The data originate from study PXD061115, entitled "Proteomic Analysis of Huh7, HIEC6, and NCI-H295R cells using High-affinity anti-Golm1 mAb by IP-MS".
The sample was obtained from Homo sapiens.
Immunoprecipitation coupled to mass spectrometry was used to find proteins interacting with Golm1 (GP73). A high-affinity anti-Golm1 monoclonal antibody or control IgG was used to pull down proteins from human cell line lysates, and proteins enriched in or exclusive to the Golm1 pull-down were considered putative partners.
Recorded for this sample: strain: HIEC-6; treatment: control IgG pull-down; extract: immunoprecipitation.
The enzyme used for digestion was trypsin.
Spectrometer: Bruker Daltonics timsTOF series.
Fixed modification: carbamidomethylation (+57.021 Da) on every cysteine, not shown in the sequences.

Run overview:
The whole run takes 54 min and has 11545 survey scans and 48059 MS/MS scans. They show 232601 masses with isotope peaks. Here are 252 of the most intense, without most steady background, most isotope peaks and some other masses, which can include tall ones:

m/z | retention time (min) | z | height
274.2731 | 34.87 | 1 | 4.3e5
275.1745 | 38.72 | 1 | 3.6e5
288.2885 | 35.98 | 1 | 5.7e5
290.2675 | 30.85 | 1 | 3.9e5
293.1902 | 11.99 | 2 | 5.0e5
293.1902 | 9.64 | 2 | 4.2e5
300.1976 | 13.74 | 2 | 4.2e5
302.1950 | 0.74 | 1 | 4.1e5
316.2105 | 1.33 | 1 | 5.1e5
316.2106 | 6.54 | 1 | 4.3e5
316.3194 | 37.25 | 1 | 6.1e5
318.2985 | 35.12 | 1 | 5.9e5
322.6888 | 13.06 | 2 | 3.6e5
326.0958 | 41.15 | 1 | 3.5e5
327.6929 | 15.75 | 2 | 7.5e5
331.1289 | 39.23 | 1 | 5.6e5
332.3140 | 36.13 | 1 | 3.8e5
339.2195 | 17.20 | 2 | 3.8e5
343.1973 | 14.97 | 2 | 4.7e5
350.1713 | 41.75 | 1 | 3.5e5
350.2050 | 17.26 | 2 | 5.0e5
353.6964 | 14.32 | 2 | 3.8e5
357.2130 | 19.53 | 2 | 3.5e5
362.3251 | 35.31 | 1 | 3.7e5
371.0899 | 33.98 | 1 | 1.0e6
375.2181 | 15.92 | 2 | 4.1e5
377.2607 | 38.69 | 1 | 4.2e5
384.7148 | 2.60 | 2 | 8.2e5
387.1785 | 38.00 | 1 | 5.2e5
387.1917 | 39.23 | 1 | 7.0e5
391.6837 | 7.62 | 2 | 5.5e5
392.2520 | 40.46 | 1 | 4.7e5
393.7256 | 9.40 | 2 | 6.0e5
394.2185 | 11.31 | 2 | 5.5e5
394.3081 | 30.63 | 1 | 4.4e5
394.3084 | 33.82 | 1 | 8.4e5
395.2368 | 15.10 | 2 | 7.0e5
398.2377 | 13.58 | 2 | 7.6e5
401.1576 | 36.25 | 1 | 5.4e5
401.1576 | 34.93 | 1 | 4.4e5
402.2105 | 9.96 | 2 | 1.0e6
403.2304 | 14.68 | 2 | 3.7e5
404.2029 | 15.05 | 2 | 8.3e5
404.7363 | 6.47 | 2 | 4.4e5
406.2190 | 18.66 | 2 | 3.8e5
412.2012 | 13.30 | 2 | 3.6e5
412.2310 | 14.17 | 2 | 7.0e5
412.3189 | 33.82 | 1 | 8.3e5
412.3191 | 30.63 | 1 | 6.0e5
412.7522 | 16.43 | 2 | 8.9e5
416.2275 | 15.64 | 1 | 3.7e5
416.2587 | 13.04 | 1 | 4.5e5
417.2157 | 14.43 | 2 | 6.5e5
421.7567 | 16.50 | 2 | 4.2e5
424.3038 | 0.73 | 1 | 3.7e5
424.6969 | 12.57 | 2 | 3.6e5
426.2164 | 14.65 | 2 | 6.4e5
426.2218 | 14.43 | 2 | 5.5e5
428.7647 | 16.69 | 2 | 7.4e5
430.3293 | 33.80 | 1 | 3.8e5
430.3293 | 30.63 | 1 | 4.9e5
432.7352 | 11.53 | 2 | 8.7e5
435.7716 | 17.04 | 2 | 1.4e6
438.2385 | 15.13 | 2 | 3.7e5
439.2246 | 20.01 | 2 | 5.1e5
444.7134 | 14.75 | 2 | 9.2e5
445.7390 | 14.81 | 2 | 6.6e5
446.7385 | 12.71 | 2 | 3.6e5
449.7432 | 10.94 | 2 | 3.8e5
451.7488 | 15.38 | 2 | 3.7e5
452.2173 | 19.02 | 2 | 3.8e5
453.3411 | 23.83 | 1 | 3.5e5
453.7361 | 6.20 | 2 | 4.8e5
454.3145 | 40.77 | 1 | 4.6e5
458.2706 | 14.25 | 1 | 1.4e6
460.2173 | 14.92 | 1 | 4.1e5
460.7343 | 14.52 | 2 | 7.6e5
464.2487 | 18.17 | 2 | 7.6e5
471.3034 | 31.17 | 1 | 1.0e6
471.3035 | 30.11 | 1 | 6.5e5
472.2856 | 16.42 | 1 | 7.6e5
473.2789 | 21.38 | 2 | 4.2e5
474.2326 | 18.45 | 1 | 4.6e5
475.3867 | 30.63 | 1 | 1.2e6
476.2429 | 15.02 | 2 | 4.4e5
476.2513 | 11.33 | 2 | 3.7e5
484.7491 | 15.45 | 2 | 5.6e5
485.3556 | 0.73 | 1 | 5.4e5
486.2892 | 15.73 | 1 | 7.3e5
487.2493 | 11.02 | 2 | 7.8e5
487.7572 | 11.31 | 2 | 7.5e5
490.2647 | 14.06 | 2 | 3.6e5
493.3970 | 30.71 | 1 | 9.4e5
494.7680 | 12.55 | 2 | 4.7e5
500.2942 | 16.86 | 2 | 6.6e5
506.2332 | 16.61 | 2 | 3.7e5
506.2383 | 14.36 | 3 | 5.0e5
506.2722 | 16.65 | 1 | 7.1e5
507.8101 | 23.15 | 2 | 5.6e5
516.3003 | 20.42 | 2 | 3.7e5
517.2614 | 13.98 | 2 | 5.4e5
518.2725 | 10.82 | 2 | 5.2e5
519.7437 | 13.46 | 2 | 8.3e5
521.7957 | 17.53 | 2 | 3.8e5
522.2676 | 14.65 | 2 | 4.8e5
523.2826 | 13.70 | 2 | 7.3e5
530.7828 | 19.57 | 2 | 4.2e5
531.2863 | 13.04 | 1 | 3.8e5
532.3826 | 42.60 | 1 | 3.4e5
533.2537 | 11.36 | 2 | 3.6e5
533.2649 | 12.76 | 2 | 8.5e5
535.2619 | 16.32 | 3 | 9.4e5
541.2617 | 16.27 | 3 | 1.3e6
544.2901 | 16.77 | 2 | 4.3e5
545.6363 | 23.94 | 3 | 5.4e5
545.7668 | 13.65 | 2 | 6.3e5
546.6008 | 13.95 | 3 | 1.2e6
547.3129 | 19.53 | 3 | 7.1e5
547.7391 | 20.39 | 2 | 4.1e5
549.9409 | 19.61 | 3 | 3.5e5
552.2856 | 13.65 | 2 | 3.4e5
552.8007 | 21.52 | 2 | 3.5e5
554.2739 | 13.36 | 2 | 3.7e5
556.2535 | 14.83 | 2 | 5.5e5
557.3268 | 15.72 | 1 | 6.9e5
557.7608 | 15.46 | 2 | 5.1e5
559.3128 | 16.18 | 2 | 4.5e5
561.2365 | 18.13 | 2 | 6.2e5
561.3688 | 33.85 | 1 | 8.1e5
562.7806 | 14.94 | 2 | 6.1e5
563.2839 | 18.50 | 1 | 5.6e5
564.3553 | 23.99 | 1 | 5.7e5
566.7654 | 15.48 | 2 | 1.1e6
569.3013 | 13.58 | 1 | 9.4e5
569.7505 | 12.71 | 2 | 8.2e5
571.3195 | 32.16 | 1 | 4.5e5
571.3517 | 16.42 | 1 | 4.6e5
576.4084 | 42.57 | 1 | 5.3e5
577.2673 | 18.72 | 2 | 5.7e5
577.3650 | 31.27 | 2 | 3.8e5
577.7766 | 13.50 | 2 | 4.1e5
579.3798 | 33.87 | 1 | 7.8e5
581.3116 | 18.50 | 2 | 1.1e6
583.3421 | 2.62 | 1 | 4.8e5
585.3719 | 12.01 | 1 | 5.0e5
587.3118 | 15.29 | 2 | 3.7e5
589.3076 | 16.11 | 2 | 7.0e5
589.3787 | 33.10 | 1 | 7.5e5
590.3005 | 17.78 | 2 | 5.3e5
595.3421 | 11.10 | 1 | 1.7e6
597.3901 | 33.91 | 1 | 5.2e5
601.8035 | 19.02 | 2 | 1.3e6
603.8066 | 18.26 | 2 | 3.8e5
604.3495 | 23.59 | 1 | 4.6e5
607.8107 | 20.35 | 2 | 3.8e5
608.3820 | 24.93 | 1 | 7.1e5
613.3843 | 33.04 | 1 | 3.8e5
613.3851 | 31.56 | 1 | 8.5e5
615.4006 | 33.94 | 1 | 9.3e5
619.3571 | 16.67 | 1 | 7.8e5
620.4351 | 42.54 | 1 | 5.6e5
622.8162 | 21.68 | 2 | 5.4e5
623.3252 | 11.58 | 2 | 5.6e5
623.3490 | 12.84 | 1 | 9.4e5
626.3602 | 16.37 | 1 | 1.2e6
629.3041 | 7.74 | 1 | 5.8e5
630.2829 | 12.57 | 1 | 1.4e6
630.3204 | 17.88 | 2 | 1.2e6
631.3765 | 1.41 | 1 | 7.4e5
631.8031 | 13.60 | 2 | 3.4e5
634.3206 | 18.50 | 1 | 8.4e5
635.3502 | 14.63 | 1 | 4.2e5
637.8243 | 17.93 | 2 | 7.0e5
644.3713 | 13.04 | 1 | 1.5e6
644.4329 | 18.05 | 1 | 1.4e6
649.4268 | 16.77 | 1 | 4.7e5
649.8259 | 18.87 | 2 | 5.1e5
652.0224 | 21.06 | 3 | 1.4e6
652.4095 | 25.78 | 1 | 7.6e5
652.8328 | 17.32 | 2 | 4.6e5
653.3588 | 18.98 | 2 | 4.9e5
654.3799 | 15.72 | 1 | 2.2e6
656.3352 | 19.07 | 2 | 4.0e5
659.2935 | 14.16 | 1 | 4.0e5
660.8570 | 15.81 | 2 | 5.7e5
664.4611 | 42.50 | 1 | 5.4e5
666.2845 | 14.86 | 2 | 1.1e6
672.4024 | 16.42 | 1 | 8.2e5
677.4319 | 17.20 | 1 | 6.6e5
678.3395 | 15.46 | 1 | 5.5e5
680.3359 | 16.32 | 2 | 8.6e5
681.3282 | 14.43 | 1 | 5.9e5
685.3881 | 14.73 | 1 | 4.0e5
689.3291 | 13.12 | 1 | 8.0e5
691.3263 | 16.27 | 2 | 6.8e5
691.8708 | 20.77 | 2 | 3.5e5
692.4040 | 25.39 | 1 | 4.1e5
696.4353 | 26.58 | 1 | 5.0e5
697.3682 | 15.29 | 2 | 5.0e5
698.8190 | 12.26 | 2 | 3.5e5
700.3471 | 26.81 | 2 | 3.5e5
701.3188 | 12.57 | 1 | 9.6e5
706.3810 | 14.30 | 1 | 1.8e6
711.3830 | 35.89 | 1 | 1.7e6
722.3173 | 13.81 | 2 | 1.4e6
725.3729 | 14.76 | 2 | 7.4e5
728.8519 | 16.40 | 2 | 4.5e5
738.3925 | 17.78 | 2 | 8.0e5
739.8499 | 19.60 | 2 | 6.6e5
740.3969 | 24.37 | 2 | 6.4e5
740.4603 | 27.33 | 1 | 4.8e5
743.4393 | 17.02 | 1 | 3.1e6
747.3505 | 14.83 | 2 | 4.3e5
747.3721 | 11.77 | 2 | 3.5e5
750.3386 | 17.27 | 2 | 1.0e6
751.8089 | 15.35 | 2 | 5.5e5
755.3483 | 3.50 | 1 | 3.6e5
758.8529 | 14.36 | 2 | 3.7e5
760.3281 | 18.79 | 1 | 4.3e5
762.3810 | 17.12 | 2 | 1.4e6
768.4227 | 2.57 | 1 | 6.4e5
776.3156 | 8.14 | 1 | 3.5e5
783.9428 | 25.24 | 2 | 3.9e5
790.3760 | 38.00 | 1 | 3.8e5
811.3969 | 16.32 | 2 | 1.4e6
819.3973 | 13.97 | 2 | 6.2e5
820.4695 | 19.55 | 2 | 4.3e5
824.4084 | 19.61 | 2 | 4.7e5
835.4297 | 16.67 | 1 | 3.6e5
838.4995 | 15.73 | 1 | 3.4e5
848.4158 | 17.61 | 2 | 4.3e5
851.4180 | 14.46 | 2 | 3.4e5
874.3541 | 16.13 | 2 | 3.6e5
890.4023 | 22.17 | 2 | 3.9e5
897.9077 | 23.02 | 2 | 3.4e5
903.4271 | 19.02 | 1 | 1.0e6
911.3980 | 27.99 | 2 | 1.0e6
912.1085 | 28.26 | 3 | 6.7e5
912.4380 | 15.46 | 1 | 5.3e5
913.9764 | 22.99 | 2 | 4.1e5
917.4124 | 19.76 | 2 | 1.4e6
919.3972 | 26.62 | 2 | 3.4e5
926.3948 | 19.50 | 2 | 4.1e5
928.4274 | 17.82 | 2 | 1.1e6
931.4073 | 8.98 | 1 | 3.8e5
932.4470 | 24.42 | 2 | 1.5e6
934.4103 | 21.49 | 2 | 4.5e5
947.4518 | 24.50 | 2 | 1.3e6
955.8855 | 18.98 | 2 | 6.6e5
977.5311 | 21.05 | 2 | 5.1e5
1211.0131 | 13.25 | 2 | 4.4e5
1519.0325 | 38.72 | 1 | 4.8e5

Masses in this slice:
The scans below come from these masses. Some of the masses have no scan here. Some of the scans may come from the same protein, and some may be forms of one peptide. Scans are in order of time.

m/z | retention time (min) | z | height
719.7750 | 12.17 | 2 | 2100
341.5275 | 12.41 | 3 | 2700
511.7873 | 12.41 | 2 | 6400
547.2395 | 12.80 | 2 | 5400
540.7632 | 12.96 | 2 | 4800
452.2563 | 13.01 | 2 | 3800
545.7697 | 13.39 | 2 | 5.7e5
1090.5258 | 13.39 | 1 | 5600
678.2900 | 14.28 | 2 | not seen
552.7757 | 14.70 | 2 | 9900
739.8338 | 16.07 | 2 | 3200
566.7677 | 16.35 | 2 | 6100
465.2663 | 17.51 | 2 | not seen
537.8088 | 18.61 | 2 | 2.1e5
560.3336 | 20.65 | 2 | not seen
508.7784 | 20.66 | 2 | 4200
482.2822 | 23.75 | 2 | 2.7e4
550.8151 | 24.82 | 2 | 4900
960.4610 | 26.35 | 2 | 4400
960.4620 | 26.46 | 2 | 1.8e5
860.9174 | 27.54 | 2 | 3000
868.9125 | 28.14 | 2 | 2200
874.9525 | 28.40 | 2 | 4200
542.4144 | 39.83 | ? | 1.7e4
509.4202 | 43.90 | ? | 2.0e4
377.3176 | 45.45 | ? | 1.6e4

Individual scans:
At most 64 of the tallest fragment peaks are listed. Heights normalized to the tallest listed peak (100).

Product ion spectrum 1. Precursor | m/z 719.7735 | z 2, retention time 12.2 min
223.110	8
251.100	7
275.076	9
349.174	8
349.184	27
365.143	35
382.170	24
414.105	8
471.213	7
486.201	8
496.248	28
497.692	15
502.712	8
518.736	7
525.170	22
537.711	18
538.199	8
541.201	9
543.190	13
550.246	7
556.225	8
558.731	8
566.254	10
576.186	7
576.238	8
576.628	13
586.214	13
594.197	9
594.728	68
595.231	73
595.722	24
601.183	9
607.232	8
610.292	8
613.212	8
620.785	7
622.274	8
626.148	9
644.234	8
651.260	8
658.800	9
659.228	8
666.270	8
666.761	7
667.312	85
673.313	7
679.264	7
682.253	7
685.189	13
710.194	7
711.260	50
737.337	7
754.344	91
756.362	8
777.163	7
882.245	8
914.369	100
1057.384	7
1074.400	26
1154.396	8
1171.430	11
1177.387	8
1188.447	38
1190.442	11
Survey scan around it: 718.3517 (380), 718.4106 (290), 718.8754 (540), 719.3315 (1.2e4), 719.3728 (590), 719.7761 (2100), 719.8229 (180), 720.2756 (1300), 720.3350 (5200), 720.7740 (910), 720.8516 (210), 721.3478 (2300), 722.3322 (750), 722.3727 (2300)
Peak labels: 223.110 (a2) | 251.100 (b2) | 349.184 (y3) | 365.143 (b3) | 496.248 (y4) | 525.170 (b4) | 537.711 (y9++) | 586.214 (y10-NH3++) | 594.728 (y10++) | 595.231 (y10++ iso1) | 610.292 (y5) | 667.312 (y6) | 711.260 (p-NH3++) | 754.344 (y7) | 914.369 (y8) | 1057.384 (y9-NH3) | 1074.400 (y9) | 1171.430 (y10-NH3) | 1177.387 (b10) | 1188.447 (y10)
Matches: {"SYNCCSGNFSSR": "99%"}

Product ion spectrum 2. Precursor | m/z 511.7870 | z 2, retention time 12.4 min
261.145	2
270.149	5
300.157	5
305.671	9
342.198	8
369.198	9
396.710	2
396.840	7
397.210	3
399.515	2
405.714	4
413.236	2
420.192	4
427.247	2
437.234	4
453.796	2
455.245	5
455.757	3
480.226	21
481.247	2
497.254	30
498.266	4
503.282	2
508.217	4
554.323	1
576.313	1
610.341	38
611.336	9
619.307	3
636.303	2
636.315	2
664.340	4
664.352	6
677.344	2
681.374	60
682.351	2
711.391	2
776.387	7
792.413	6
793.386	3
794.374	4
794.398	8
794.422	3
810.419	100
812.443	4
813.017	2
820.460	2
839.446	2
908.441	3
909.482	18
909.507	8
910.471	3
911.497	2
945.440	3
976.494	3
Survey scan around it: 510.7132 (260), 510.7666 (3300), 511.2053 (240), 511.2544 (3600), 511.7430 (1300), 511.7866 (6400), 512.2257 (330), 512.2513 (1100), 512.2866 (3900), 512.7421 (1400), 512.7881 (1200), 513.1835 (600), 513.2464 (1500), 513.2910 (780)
Peak labels: 305.671 (y5++) | 342.198 (b3) | 369.198 (y3) | 396.710 (y7-H2O++) | 405.714 (y7++) | 413.236 (b4) | 455.245 (y8++) | 480.226 (y4-NH3) | 497.254 (y4) | 503.282 (p-NH3++) | 610.341 (y5) | 664.352 (y6-NH3) | 681.374 (y6) | 711.391 (b7) | 792.413 (y7-H2O) | 793.386 (y7-NH3) | 810.419 (y7) | 909.482 (y8)
Matches: {"LVEALQGHR": "99%"}

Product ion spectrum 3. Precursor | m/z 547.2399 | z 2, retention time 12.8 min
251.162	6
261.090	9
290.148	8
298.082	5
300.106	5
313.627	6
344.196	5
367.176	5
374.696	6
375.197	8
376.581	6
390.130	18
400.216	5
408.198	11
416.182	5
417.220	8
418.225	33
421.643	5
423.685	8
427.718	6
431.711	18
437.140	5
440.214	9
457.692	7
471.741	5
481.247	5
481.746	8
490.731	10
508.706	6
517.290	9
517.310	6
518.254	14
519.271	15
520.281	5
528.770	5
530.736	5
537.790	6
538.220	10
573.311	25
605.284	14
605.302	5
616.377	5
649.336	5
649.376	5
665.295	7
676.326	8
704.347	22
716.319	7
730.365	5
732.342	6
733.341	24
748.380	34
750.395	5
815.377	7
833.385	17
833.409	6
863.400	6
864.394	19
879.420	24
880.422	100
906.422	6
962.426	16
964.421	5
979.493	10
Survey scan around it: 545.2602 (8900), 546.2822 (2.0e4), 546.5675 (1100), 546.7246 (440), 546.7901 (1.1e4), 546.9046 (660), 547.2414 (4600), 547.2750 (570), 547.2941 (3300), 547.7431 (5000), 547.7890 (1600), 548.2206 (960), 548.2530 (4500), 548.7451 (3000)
Peak labels: 261.090 (b2) | 390.130 (b3) | 408.198 (y8-H2O++) | 417.220 (y4) | 573.311 (y6) | 704.347 (y7) | 815.377 (y8-H2O) | 833.385 (y8) | 962.426 (y9)
Matches: {"MEEMGVQGGR": "99%"}
Another precursor seems to contribute: IVMTQTPSSK (2+), giving 344.196 (b3) | 418.225 (y4) | 519.271 (y5) | 748.380 (y7) | 879.420 (y8)

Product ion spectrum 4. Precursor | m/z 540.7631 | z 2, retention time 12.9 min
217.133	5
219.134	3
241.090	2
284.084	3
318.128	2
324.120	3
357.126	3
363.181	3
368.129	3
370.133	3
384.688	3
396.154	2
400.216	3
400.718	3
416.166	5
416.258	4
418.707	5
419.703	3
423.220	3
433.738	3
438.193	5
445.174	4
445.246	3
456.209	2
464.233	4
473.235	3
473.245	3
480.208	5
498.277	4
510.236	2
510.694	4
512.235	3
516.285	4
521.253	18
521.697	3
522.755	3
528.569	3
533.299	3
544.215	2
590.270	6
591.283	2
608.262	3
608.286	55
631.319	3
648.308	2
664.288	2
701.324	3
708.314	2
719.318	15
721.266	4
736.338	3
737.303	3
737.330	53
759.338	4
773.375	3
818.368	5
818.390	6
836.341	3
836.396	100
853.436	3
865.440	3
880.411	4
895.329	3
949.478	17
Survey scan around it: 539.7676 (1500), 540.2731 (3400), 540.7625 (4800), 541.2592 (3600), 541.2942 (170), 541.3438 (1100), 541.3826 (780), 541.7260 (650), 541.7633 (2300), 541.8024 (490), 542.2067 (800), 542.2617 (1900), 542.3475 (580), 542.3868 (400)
Peak labels: 217.133 (a2) | 318.128 (internal TTD) | 363.181 (y3) | 418.707 (y8++) | 445.246 (a4) | 464.233 (y4) | 473.245 (b4) | 521.253 (y5) | 590.270 (y6-H2O) | 608.286 (y6) | 719.318 (y7-H2O) | 737.330 (y7) | 818.390 (y8-H2O) | 836.396 (y8) | 949.478 (y9)
Matches: {"MLVESGTTDK": "99%"}

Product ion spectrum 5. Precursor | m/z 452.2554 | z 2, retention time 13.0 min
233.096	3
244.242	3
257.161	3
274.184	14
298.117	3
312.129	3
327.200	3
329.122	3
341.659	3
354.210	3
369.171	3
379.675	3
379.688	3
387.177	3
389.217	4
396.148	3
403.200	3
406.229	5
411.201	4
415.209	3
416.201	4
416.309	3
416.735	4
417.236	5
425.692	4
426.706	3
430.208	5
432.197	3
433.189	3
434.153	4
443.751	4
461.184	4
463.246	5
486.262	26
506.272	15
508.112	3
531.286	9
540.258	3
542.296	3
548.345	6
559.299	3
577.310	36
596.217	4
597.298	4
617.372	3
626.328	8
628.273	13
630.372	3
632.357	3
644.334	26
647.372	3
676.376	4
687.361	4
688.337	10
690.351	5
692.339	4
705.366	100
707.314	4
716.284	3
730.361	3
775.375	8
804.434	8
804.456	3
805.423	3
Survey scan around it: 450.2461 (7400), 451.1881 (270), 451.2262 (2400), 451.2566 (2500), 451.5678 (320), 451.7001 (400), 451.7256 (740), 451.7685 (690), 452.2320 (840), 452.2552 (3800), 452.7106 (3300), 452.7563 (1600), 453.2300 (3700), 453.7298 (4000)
Peak labels: 233.096 (internal TM) | 257.161 (y2-NH3) | 274.184 (y2) | 327.200 (b3) | 403.200 (internal ATMV) | 506.272 (y4) | 559.299 (y5-H2O) | 577.310 (y5) | 687.361 (y6-H2O) | 688.337 (y6-NH3) | 705.366 (y6) | 804.434 (y7)
Matches: {"VVQATMVR": "99%"}

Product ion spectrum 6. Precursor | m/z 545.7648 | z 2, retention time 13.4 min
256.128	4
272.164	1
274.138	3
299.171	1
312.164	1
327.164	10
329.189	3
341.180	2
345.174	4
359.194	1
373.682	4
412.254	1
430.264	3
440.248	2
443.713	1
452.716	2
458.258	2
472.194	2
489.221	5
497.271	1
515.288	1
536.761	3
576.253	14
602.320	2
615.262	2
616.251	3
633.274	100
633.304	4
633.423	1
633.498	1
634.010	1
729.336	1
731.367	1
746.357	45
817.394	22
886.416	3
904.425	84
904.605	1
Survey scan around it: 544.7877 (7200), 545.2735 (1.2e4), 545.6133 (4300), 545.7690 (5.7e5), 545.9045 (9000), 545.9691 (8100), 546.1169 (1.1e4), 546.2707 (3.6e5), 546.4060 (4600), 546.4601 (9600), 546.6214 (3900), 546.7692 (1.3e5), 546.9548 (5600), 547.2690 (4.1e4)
Peak labels: 256.128 (b3-H2O) | 274.138 (b3) | 312.164 (y3-NH3) | 327.164 (b4-H2O) | 329.189 (y3) | 345.174 (b4) | 373.682 (y7++) | 430.264 (a5) | 440.248 (b5-H2O) | 443.713 (y9-H2O++) | 452.716 (y9++) | 458.258 (b5) | 472.194 (y4-NH3) | 489.221 (y4) | 497.271 (b6-H2O) | 536.761 (p-H2O++) | 576.253 (y5) | 615.262 (y6-H2O) | 616.251 (y6-NH3) | 633.274 (y6) | 729.336 (y7-NH3) | 746.357 (y7) | 817.394 (y8) | 886.416 (y9-H2O) | 904.425 (y9)
Matches: {"SVSALGSCGPR": "99%"}

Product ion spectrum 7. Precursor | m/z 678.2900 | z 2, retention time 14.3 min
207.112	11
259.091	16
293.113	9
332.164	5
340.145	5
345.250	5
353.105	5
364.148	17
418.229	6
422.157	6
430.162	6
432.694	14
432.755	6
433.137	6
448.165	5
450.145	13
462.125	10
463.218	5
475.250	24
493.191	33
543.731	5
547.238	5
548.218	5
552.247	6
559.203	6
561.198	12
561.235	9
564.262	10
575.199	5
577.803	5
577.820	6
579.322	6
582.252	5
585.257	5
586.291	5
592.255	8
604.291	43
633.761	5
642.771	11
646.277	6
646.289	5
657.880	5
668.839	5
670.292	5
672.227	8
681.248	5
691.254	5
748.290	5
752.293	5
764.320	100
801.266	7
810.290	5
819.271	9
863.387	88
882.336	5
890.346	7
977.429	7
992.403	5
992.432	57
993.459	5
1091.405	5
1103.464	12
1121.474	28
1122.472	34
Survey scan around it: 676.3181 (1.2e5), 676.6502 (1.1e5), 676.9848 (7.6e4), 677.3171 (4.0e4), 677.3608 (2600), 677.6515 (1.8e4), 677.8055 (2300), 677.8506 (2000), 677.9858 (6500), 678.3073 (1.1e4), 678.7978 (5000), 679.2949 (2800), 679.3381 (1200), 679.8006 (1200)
Peak labels: 207.112 (a2) | 259.091 (internal EE) | 293.113 (internal YE) | 364.148 (b3) | 418.229 (y4) | 422.157 (internal YEE) | 462.125 (internal CEGD) | 475.250 (y5) | 493.191 (b4) | 561.235 (y10++) | 564.262 (a5) | 592.255 (b5) | 604.291 (y6) | 633.761 (y11-H2O++) | 642.771 (y11++) | 752.293 (b6) | 764.320 (y7) | 863.387 (y8) | 992.432 (y9) | 1103.464 (y10-H2O) | 1121.474 (y10) | 1122.472 (y10 iso1)
Matches: {"AYEEVCEGDVGK": "99%"}

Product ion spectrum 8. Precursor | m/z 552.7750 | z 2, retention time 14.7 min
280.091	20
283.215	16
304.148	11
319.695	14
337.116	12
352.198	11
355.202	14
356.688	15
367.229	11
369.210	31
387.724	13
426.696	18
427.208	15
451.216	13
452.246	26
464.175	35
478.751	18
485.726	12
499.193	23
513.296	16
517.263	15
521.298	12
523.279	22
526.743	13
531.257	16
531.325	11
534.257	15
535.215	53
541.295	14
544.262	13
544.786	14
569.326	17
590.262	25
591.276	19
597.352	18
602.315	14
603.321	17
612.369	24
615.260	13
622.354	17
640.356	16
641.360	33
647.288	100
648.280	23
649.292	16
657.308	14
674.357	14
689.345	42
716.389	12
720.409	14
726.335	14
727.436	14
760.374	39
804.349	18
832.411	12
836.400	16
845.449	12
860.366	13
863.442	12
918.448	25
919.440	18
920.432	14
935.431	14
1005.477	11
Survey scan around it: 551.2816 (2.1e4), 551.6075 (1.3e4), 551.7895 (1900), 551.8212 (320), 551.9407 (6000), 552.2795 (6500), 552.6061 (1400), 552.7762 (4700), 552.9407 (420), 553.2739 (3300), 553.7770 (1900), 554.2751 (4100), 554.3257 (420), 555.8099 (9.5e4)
Compared with scan 6, this peptide measures about 14.02 Da heavier. Shifted by that mass: that scan's y5 to 590.262, y6 to 647.288, y7 to 760.374, y9 to 918.448.
Peak labels: 451.216 (y9-NH3++) | 544.262 (p-NH3++) | 590.262 (y5) | 602.315 (b7) | 647.288 (y6) | 760.374 (y7) | 918.448 (y9)
Matches: {"SVSALGSCGPR[Methyl]": "85%"}

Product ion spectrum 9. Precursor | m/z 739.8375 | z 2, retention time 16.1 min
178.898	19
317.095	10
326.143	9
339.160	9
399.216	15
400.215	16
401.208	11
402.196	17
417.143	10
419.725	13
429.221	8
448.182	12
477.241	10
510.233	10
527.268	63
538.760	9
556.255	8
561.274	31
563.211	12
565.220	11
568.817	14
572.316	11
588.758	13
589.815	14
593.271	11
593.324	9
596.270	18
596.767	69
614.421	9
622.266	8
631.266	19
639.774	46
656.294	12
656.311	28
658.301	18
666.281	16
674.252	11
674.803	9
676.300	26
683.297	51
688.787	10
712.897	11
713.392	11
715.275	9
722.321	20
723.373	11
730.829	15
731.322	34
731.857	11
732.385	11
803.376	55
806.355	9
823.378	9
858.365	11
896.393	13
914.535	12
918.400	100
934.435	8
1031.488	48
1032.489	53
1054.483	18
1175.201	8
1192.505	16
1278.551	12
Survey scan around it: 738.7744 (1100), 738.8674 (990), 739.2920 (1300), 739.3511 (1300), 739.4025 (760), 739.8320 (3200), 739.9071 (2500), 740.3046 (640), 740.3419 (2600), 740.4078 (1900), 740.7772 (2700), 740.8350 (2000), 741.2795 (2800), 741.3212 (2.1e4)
Peak labels: 399.216 (y3) | 402.196 (y6++) | 448.182 (b4) | 510.233 (y4-NH3) | 527.268 (y4) | 561.274 (b5) | 596.270 (y9++) | 631.266 (y10-NH3++) | 639.774 (y10++) | 656.311 (y5) | 676.300 (b6) | 683.297 (y11++) | 730.829 (p-H2O++) | 731.322 (p-NH3++) | 803.376 (y6) | 823.378 (b7) | 918.400 (y7) | 1031.488 (y8) | 1032.489 (y8 iso1) | 1278.551 (y10)
Matches: {"ISSCLDFEQHSR": "99%"}

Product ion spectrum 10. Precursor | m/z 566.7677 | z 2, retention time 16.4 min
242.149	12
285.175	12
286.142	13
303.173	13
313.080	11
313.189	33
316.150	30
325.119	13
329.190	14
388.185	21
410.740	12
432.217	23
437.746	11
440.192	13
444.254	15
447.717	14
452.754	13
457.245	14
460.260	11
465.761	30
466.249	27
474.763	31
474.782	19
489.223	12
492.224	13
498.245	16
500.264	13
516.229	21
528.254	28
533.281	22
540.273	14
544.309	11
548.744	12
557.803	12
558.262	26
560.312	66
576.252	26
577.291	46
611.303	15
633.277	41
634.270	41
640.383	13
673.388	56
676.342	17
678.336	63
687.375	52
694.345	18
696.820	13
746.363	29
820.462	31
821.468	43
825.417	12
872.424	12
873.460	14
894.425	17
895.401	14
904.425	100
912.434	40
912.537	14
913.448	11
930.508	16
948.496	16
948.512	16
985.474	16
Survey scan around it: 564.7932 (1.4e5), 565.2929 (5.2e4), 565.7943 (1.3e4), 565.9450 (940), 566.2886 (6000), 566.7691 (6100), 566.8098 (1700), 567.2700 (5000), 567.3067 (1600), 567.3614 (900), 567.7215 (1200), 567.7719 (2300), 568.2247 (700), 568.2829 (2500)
Relative to scan 6, the neutral mass is about 42.01 Da heavier. The peaks in common include scan 6's y3, y4, y5, y6, y7 and y9. Shifted by that mass: scan 6's b3 to 316.150, b5 to 500.264.
Peak labels: 242.149 (internal ALG) | 316.150 (b3) | 329.190 (y3) | 489.223 (y4) | 500.264 (b5) | 558.262 (p-NH3++) | 576.252 (y5) | 633.277 (y6) | 746.363 (y7) | 904.425 (y9) | 985.474 (y10-H2O)
Matches: {"[Acetyl]-SVSALGSCGPR": "75%"}

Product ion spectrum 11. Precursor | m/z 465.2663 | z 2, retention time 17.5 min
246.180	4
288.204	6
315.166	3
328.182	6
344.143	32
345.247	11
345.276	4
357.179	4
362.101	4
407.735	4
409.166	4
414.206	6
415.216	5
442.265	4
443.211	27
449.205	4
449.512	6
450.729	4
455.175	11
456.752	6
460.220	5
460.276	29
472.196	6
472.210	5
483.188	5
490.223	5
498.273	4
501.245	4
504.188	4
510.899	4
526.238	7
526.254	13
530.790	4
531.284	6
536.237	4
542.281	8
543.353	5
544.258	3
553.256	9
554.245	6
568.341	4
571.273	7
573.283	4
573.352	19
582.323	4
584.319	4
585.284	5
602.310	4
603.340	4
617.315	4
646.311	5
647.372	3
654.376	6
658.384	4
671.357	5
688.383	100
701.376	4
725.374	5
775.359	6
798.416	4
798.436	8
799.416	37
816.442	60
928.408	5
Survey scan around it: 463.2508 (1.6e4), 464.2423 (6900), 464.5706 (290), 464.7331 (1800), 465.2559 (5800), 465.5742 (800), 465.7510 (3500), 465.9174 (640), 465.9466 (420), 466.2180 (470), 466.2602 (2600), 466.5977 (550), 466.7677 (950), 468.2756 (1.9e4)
Peak labels: 246.180 (y2) | 344.143 (internal DLD) | 345.247 (y3) | 357.179 (b3) | 442.265 (y4-H2O) | 443.211 (internal DLDV) | 456.752 (p-NH3++) | 460.276 (y4) | 573.352 (y5) | 585.284 (b5) | 671.357 (y6-NH3) | 688.383 (y6) | 798.436 (y7-H2O) | 799.416 (y7-NH3) | 816.442 (y7)
Matches: {"LQDLDVVK": "99%"}

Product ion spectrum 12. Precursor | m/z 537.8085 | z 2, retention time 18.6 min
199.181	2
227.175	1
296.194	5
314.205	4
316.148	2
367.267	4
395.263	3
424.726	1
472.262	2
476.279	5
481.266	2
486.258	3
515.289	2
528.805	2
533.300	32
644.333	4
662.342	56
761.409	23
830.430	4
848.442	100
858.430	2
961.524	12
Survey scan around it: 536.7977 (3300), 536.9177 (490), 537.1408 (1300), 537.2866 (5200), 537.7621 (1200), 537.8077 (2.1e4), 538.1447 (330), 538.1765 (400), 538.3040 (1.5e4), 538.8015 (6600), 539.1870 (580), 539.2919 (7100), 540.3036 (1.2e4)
Peak labels: 199.181 (a2) | 227.175 (b2) | 296.194 (b3-H2O) | 314.205 (b3) | 316.148 (internal SVE) | 395.263 (b4-H2O) | 424.726 (y8++) | 472.262 (y9-H2O++) | 476.279 (y4) | 481.266 (y9++) | 515.289 (y5-H2O) | 528.805 (p-H2O++) | 533.300 (y5) | 644.333 (y6-H2O) | 662.342 (y6) | 761.409 (y7) | 830.430 (y8-H2O) | 848.442 (y8) | 961.524 (y9)
Matches: {"LLSVEGSTLR": "99%"}

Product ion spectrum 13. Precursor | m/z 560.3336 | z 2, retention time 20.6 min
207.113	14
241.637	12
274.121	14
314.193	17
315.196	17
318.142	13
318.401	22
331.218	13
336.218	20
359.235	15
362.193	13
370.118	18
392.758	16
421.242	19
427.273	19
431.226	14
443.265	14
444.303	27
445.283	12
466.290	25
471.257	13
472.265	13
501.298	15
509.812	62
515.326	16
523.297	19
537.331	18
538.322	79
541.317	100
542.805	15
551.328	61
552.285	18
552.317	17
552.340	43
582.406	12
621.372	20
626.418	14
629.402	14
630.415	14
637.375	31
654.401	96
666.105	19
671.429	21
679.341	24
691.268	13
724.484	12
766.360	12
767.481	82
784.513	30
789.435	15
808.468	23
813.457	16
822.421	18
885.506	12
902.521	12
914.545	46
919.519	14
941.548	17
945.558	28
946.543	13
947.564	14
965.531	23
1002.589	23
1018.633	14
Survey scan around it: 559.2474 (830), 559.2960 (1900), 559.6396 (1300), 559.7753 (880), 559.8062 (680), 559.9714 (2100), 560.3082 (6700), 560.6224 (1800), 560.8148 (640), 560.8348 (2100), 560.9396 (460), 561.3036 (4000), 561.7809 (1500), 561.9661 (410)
Peak labels: 314.193 (y2-NH3) | 318.142 (b3-H2O) | 331.218 (y2) | 336.218 (y5++) | 392.758 (y6++) | 427.273 (y3-NH3) | 431.226 (b4-H2O) | 444.303 (y3) | 466.290 (y7++) | 501.298 (y8-NH3++) | 509.812 (y8++) | 541.317 (y4-NH3) | 551.328 (p-H2O++) | 654.401 (y5-NH3) | 671.429 (y5) | 767.481 (y6-NH3) | 784.513 (y6) | 789.435 (b7) | 914.545 (y7-NH3) | 945.558 (b8) | 1018.633 (y8)
Matches: {"TSFLLNLRR": "99%"}

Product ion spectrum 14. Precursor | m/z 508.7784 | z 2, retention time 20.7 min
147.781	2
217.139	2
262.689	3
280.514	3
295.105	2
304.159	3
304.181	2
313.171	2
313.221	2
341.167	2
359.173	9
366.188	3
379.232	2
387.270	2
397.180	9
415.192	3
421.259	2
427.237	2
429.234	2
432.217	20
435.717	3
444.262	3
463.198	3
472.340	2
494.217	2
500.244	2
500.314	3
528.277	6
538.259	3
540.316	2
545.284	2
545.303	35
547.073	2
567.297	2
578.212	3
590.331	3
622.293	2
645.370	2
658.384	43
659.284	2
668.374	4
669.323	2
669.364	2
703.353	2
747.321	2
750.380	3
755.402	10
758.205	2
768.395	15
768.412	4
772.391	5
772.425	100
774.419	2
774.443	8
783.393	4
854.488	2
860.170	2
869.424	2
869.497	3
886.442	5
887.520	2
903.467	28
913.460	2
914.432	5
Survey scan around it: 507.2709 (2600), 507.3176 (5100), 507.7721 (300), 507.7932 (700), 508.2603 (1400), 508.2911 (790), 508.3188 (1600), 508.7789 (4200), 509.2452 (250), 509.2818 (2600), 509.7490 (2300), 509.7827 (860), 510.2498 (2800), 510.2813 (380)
Peak labels: 304.159 (y2) | 359.173 (b3) | 415.192 (y3-NH3) | 432.217 (y3) | 528.277 (y4-NH3) | 545.303 (y4) | 658.384 (y5) | 755.402 (y6-NH3) | 772.425 (y6) | 886.442 (y7-NH3) | 903.467 (y7)
Matches: {"LMNLLQER": "99%"}

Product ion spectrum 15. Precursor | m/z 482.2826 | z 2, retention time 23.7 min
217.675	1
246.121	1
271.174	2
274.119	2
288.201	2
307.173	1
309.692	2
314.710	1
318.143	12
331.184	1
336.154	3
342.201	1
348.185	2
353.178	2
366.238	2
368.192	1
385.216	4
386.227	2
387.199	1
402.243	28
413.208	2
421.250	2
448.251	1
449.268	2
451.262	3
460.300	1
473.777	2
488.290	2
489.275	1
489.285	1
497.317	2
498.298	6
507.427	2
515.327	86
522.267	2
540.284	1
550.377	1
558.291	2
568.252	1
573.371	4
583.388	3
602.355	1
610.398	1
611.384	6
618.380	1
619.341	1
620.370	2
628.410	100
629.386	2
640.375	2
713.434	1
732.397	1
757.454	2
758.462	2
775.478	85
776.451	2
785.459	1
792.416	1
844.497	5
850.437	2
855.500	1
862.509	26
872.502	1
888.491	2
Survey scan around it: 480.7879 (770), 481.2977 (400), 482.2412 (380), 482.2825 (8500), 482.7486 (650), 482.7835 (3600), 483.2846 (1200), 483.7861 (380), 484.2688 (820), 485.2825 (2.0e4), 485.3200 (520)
Compared with scan 13, the neutral mass is about 156.10 Da lighter. Moved by the same mass, divided by the ion's charge: scan 13's y3 to 288.201 (y2 here), y5 to 515.327 (y4 here), y6 to 628.410 (y5 here), y6++ to 314.710 (y5++ here).
Peak labels: 271.174 (y2-NH3) | 288.201 (y2) | 314.710 (y5++) | 318.143 (b3-H2O) | 336.154 (b3) | 385.216 (y3-NH3) | 402.243 (y3) | 497.317 (y4-H2O) | 498.298 (y4-NH3) | 515.327 (y4) | 611.384 (y5-NH3) | 628.410 (y5) | 775.478 (y6) | 844.497 (y7-H2O) | 862.509 (y7)
Matches: {"TSFLLNLR": "99%"}

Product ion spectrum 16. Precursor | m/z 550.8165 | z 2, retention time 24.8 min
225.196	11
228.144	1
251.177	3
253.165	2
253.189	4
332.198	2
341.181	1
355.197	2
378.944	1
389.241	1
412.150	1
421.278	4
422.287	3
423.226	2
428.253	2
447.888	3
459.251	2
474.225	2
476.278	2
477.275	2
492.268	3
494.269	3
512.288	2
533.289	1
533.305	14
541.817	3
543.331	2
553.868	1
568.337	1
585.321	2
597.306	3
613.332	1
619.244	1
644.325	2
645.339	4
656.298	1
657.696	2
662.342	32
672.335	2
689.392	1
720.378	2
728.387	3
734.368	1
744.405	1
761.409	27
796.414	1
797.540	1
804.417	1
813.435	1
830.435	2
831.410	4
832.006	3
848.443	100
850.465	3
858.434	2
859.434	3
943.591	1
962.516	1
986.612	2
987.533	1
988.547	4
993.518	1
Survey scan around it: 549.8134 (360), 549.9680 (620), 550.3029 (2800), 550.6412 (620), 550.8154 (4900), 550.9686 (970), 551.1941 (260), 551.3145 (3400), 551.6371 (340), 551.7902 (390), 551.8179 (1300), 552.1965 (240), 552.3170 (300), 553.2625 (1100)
Peak labels: nothing assigned
Matches: not identified

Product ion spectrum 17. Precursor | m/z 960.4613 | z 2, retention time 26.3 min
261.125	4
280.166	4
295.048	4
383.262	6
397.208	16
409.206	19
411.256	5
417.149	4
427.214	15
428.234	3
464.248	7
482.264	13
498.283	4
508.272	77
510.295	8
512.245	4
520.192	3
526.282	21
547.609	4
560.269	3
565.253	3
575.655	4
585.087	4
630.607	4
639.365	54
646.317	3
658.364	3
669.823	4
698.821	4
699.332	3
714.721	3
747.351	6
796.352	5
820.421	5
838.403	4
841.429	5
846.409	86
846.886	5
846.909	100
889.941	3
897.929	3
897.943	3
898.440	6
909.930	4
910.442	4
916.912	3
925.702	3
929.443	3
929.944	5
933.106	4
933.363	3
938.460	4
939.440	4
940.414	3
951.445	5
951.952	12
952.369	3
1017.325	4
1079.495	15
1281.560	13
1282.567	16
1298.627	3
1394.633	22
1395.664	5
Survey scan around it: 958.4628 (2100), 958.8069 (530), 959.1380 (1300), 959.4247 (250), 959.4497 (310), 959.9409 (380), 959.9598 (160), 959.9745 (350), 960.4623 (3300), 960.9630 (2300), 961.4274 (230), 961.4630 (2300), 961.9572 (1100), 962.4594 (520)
Peak labels: nothing assigned
Matches: no confident match

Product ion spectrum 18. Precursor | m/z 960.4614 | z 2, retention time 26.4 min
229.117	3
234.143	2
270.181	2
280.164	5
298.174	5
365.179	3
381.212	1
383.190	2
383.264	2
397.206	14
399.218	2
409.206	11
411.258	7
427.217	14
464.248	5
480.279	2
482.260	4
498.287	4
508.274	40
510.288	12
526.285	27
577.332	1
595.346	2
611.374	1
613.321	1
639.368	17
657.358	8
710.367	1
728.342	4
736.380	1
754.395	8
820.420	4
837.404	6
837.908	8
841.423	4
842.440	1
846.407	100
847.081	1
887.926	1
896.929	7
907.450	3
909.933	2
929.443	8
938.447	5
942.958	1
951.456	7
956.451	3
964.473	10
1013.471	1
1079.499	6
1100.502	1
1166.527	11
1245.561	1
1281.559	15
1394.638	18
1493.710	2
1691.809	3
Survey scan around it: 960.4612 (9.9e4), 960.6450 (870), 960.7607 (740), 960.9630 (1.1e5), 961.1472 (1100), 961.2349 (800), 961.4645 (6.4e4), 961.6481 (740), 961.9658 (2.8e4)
Peak labels: nothing assigned
Matches: no confident match

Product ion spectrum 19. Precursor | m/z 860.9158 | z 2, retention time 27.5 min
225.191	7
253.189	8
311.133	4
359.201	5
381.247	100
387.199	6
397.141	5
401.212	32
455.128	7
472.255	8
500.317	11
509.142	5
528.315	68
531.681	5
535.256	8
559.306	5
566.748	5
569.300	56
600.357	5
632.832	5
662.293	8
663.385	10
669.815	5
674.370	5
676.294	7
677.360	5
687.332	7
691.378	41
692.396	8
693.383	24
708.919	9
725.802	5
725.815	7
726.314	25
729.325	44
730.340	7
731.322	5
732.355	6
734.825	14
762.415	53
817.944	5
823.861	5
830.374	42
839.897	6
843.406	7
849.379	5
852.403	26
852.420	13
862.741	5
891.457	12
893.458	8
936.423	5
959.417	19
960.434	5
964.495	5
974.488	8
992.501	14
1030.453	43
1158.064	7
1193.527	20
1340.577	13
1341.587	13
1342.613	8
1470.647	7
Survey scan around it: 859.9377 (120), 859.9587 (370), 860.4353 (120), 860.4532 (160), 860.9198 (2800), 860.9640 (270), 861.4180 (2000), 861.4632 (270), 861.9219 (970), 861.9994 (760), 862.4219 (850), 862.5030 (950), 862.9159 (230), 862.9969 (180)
Peak labels: 225.191 (a2) | 253.189 (b2) | 381.247 (b3) | 401.212 (y3) | 500.317 (a4) | 528.315 (b4) | 569.300 (y5) | 663.385 (a5) | 691.378 (b5) | 725.815 (y12-H2O++) | 726.314 (y12-NH3++) | 729.325 (y6) | 734.825 (y12++) | 762.415 (b6) | 830.374 (y7) | 852.403 (p-NH3++) | 891.457 (b7) | 959.417 (y8) | 974.488 (b8-H2O) | 992.501 (b8) | 1030.453 (y9) | 1193.527 (y10) | 1340.577 (y11) | 1341.587 (y11 iso1)
Matches: {"[Delta:H(2)C(2)]-LLQFYAETCPAPER": "90%"}

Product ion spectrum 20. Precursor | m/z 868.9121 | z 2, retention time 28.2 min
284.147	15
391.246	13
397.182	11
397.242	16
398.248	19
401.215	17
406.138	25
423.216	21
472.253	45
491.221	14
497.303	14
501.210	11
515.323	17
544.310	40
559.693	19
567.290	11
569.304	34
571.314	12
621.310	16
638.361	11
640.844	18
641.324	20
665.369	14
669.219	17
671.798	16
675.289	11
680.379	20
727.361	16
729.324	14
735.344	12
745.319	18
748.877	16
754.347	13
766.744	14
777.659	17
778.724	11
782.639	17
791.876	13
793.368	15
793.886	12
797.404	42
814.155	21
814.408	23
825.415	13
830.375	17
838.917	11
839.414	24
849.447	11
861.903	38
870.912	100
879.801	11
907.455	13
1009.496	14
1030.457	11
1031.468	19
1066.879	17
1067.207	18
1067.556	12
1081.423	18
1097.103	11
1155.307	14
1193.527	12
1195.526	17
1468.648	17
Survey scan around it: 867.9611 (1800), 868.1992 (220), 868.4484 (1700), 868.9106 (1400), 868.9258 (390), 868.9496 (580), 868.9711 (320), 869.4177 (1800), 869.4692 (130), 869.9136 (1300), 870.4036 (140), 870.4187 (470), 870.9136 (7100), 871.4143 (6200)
Against scan 19, this peptide measures about 15.99 Da heavier. The peaks in common include that scan's y3, y5, y6, y7, y9 and y10. Shifted by that mass: that scan's b3 to 397.242, b4 to 544.310, b7 to 907.455.
Peak labels: 397.242 (b3) | 401.215 (y3) | 472.253 (y4) | 544.310 (b4) | 569.304 (y5) | 729.324 (y6) | 830.375 (y7) | 907.455 (b7) | 1030.457 (y9) | 1193.527 (y10) | 1468.648 (y12)
Matches: {"[Acetyl]-LLQFYAETCPAPER": "90%"}

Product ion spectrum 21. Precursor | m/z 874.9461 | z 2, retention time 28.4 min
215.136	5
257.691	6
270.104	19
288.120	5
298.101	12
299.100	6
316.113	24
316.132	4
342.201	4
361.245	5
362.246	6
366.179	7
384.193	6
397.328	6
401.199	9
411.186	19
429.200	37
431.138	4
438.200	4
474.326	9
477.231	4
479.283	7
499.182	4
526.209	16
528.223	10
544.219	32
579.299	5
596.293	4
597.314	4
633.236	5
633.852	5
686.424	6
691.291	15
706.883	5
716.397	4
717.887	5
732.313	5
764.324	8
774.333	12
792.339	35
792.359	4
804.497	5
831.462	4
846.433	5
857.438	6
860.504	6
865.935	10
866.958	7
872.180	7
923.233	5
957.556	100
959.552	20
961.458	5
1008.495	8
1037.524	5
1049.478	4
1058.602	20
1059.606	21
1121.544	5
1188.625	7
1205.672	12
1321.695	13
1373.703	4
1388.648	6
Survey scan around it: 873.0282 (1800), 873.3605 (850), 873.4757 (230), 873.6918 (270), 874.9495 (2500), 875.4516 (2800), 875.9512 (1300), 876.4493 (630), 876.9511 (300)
Peak labels: 215.136 (internal TI) | 288.120 (a3) | 298.101 (b3-H2O) | 316.113 (b3) | 361.245 (y3) | 401.199 (a4) | 411.186 (b4-H2O) | 429.200 (b4) | 474.326 (y4) | 477.231 (internal TIDF) | 479.283 (y9++) | 526.209 (b5-H2O) | 544.219 (b5) | 691.291 (b6) | 774.333 (b7-H2O) | 792.339 (b7) | 860.504 (y8) | 865.935 (p-H2O++) | 957.556 (y9) | 1058.602 (y10) | 1059.606 (y10 iso1) | 1205.672 (y11) | 1388.648 (b13)
Matches: {"[Acetyl]-DGTIDFTPGSELLITK": "85%"}

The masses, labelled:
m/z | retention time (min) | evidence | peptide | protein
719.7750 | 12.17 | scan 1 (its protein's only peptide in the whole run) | SYNCCSGNFSSR | KRTAP13-1 (or a close relative), a contaminant (rests on one peptide)
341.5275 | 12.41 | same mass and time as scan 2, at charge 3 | LVEALQGHR | HERC2
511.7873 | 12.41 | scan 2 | LVEALQGHR | HERC2
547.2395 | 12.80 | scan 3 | MEEMGVQGGR | CASC3
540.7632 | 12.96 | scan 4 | MLVESGTTDK | HERC2
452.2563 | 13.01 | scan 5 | VVQATMVR | HERC2
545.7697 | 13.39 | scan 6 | SVSALGSCGPR | -
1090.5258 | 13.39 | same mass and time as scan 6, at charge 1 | SVSALGSCGPR | -
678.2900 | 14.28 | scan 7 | AYEEVCEGDVGK | HERC2
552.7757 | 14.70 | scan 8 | SVSALGSCGPR[Methyl] | -
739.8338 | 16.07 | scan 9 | ISSCLDFEQHSR | HERC2
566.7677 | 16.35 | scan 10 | [Acetyl]-SVSALGSCGPR (uncertain) | -
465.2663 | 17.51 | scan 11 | LQDLDVVK | HERC2
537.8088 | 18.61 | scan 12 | LLSVEGSTLR | MYO1C
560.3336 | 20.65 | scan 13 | TSFLLNLRR | MYO1C
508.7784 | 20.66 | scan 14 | LMNLLQER | SPECC1
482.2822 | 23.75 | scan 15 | TSFLLNLR | MYO1C
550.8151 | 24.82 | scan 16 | unknown | -
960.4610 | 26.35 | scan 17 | unknown | -
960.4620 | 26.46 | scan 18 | unknown | -
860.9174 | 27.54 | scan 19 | [Delta:H(2)C(2)]-LLQFYAETCPAPER | MYO1C
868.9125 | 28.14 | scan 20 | [Acetyl]-LLQFYAETCPAPER | MYO1C
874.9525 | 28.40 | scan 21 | [Acetyl]-DGTIDFTPGSELLITK | MYO1C
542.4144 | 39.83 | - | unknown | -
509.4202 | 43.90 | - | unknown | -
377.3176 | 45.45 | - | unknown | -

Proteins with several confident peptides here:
- Scans 2, 4, 5, 7, 9 and 11: 6 peptides of E3 ubiquitin-protein ligase HERC2 (HERC2, O95714). These scans cover residues 654-661, 1034-1045, 1999-2008, 2582-2593, 4136-4144 and 4403-4410 of its 4834 residues.
- Scans 12, 13, 15, 19, 20 and 21: 5 peptides of Unconventional myosin-Ic (MYO1C, O00159). These scans cover residues 153-166, 341-350, 814-822 and 1032-1047 of its 1063 residues.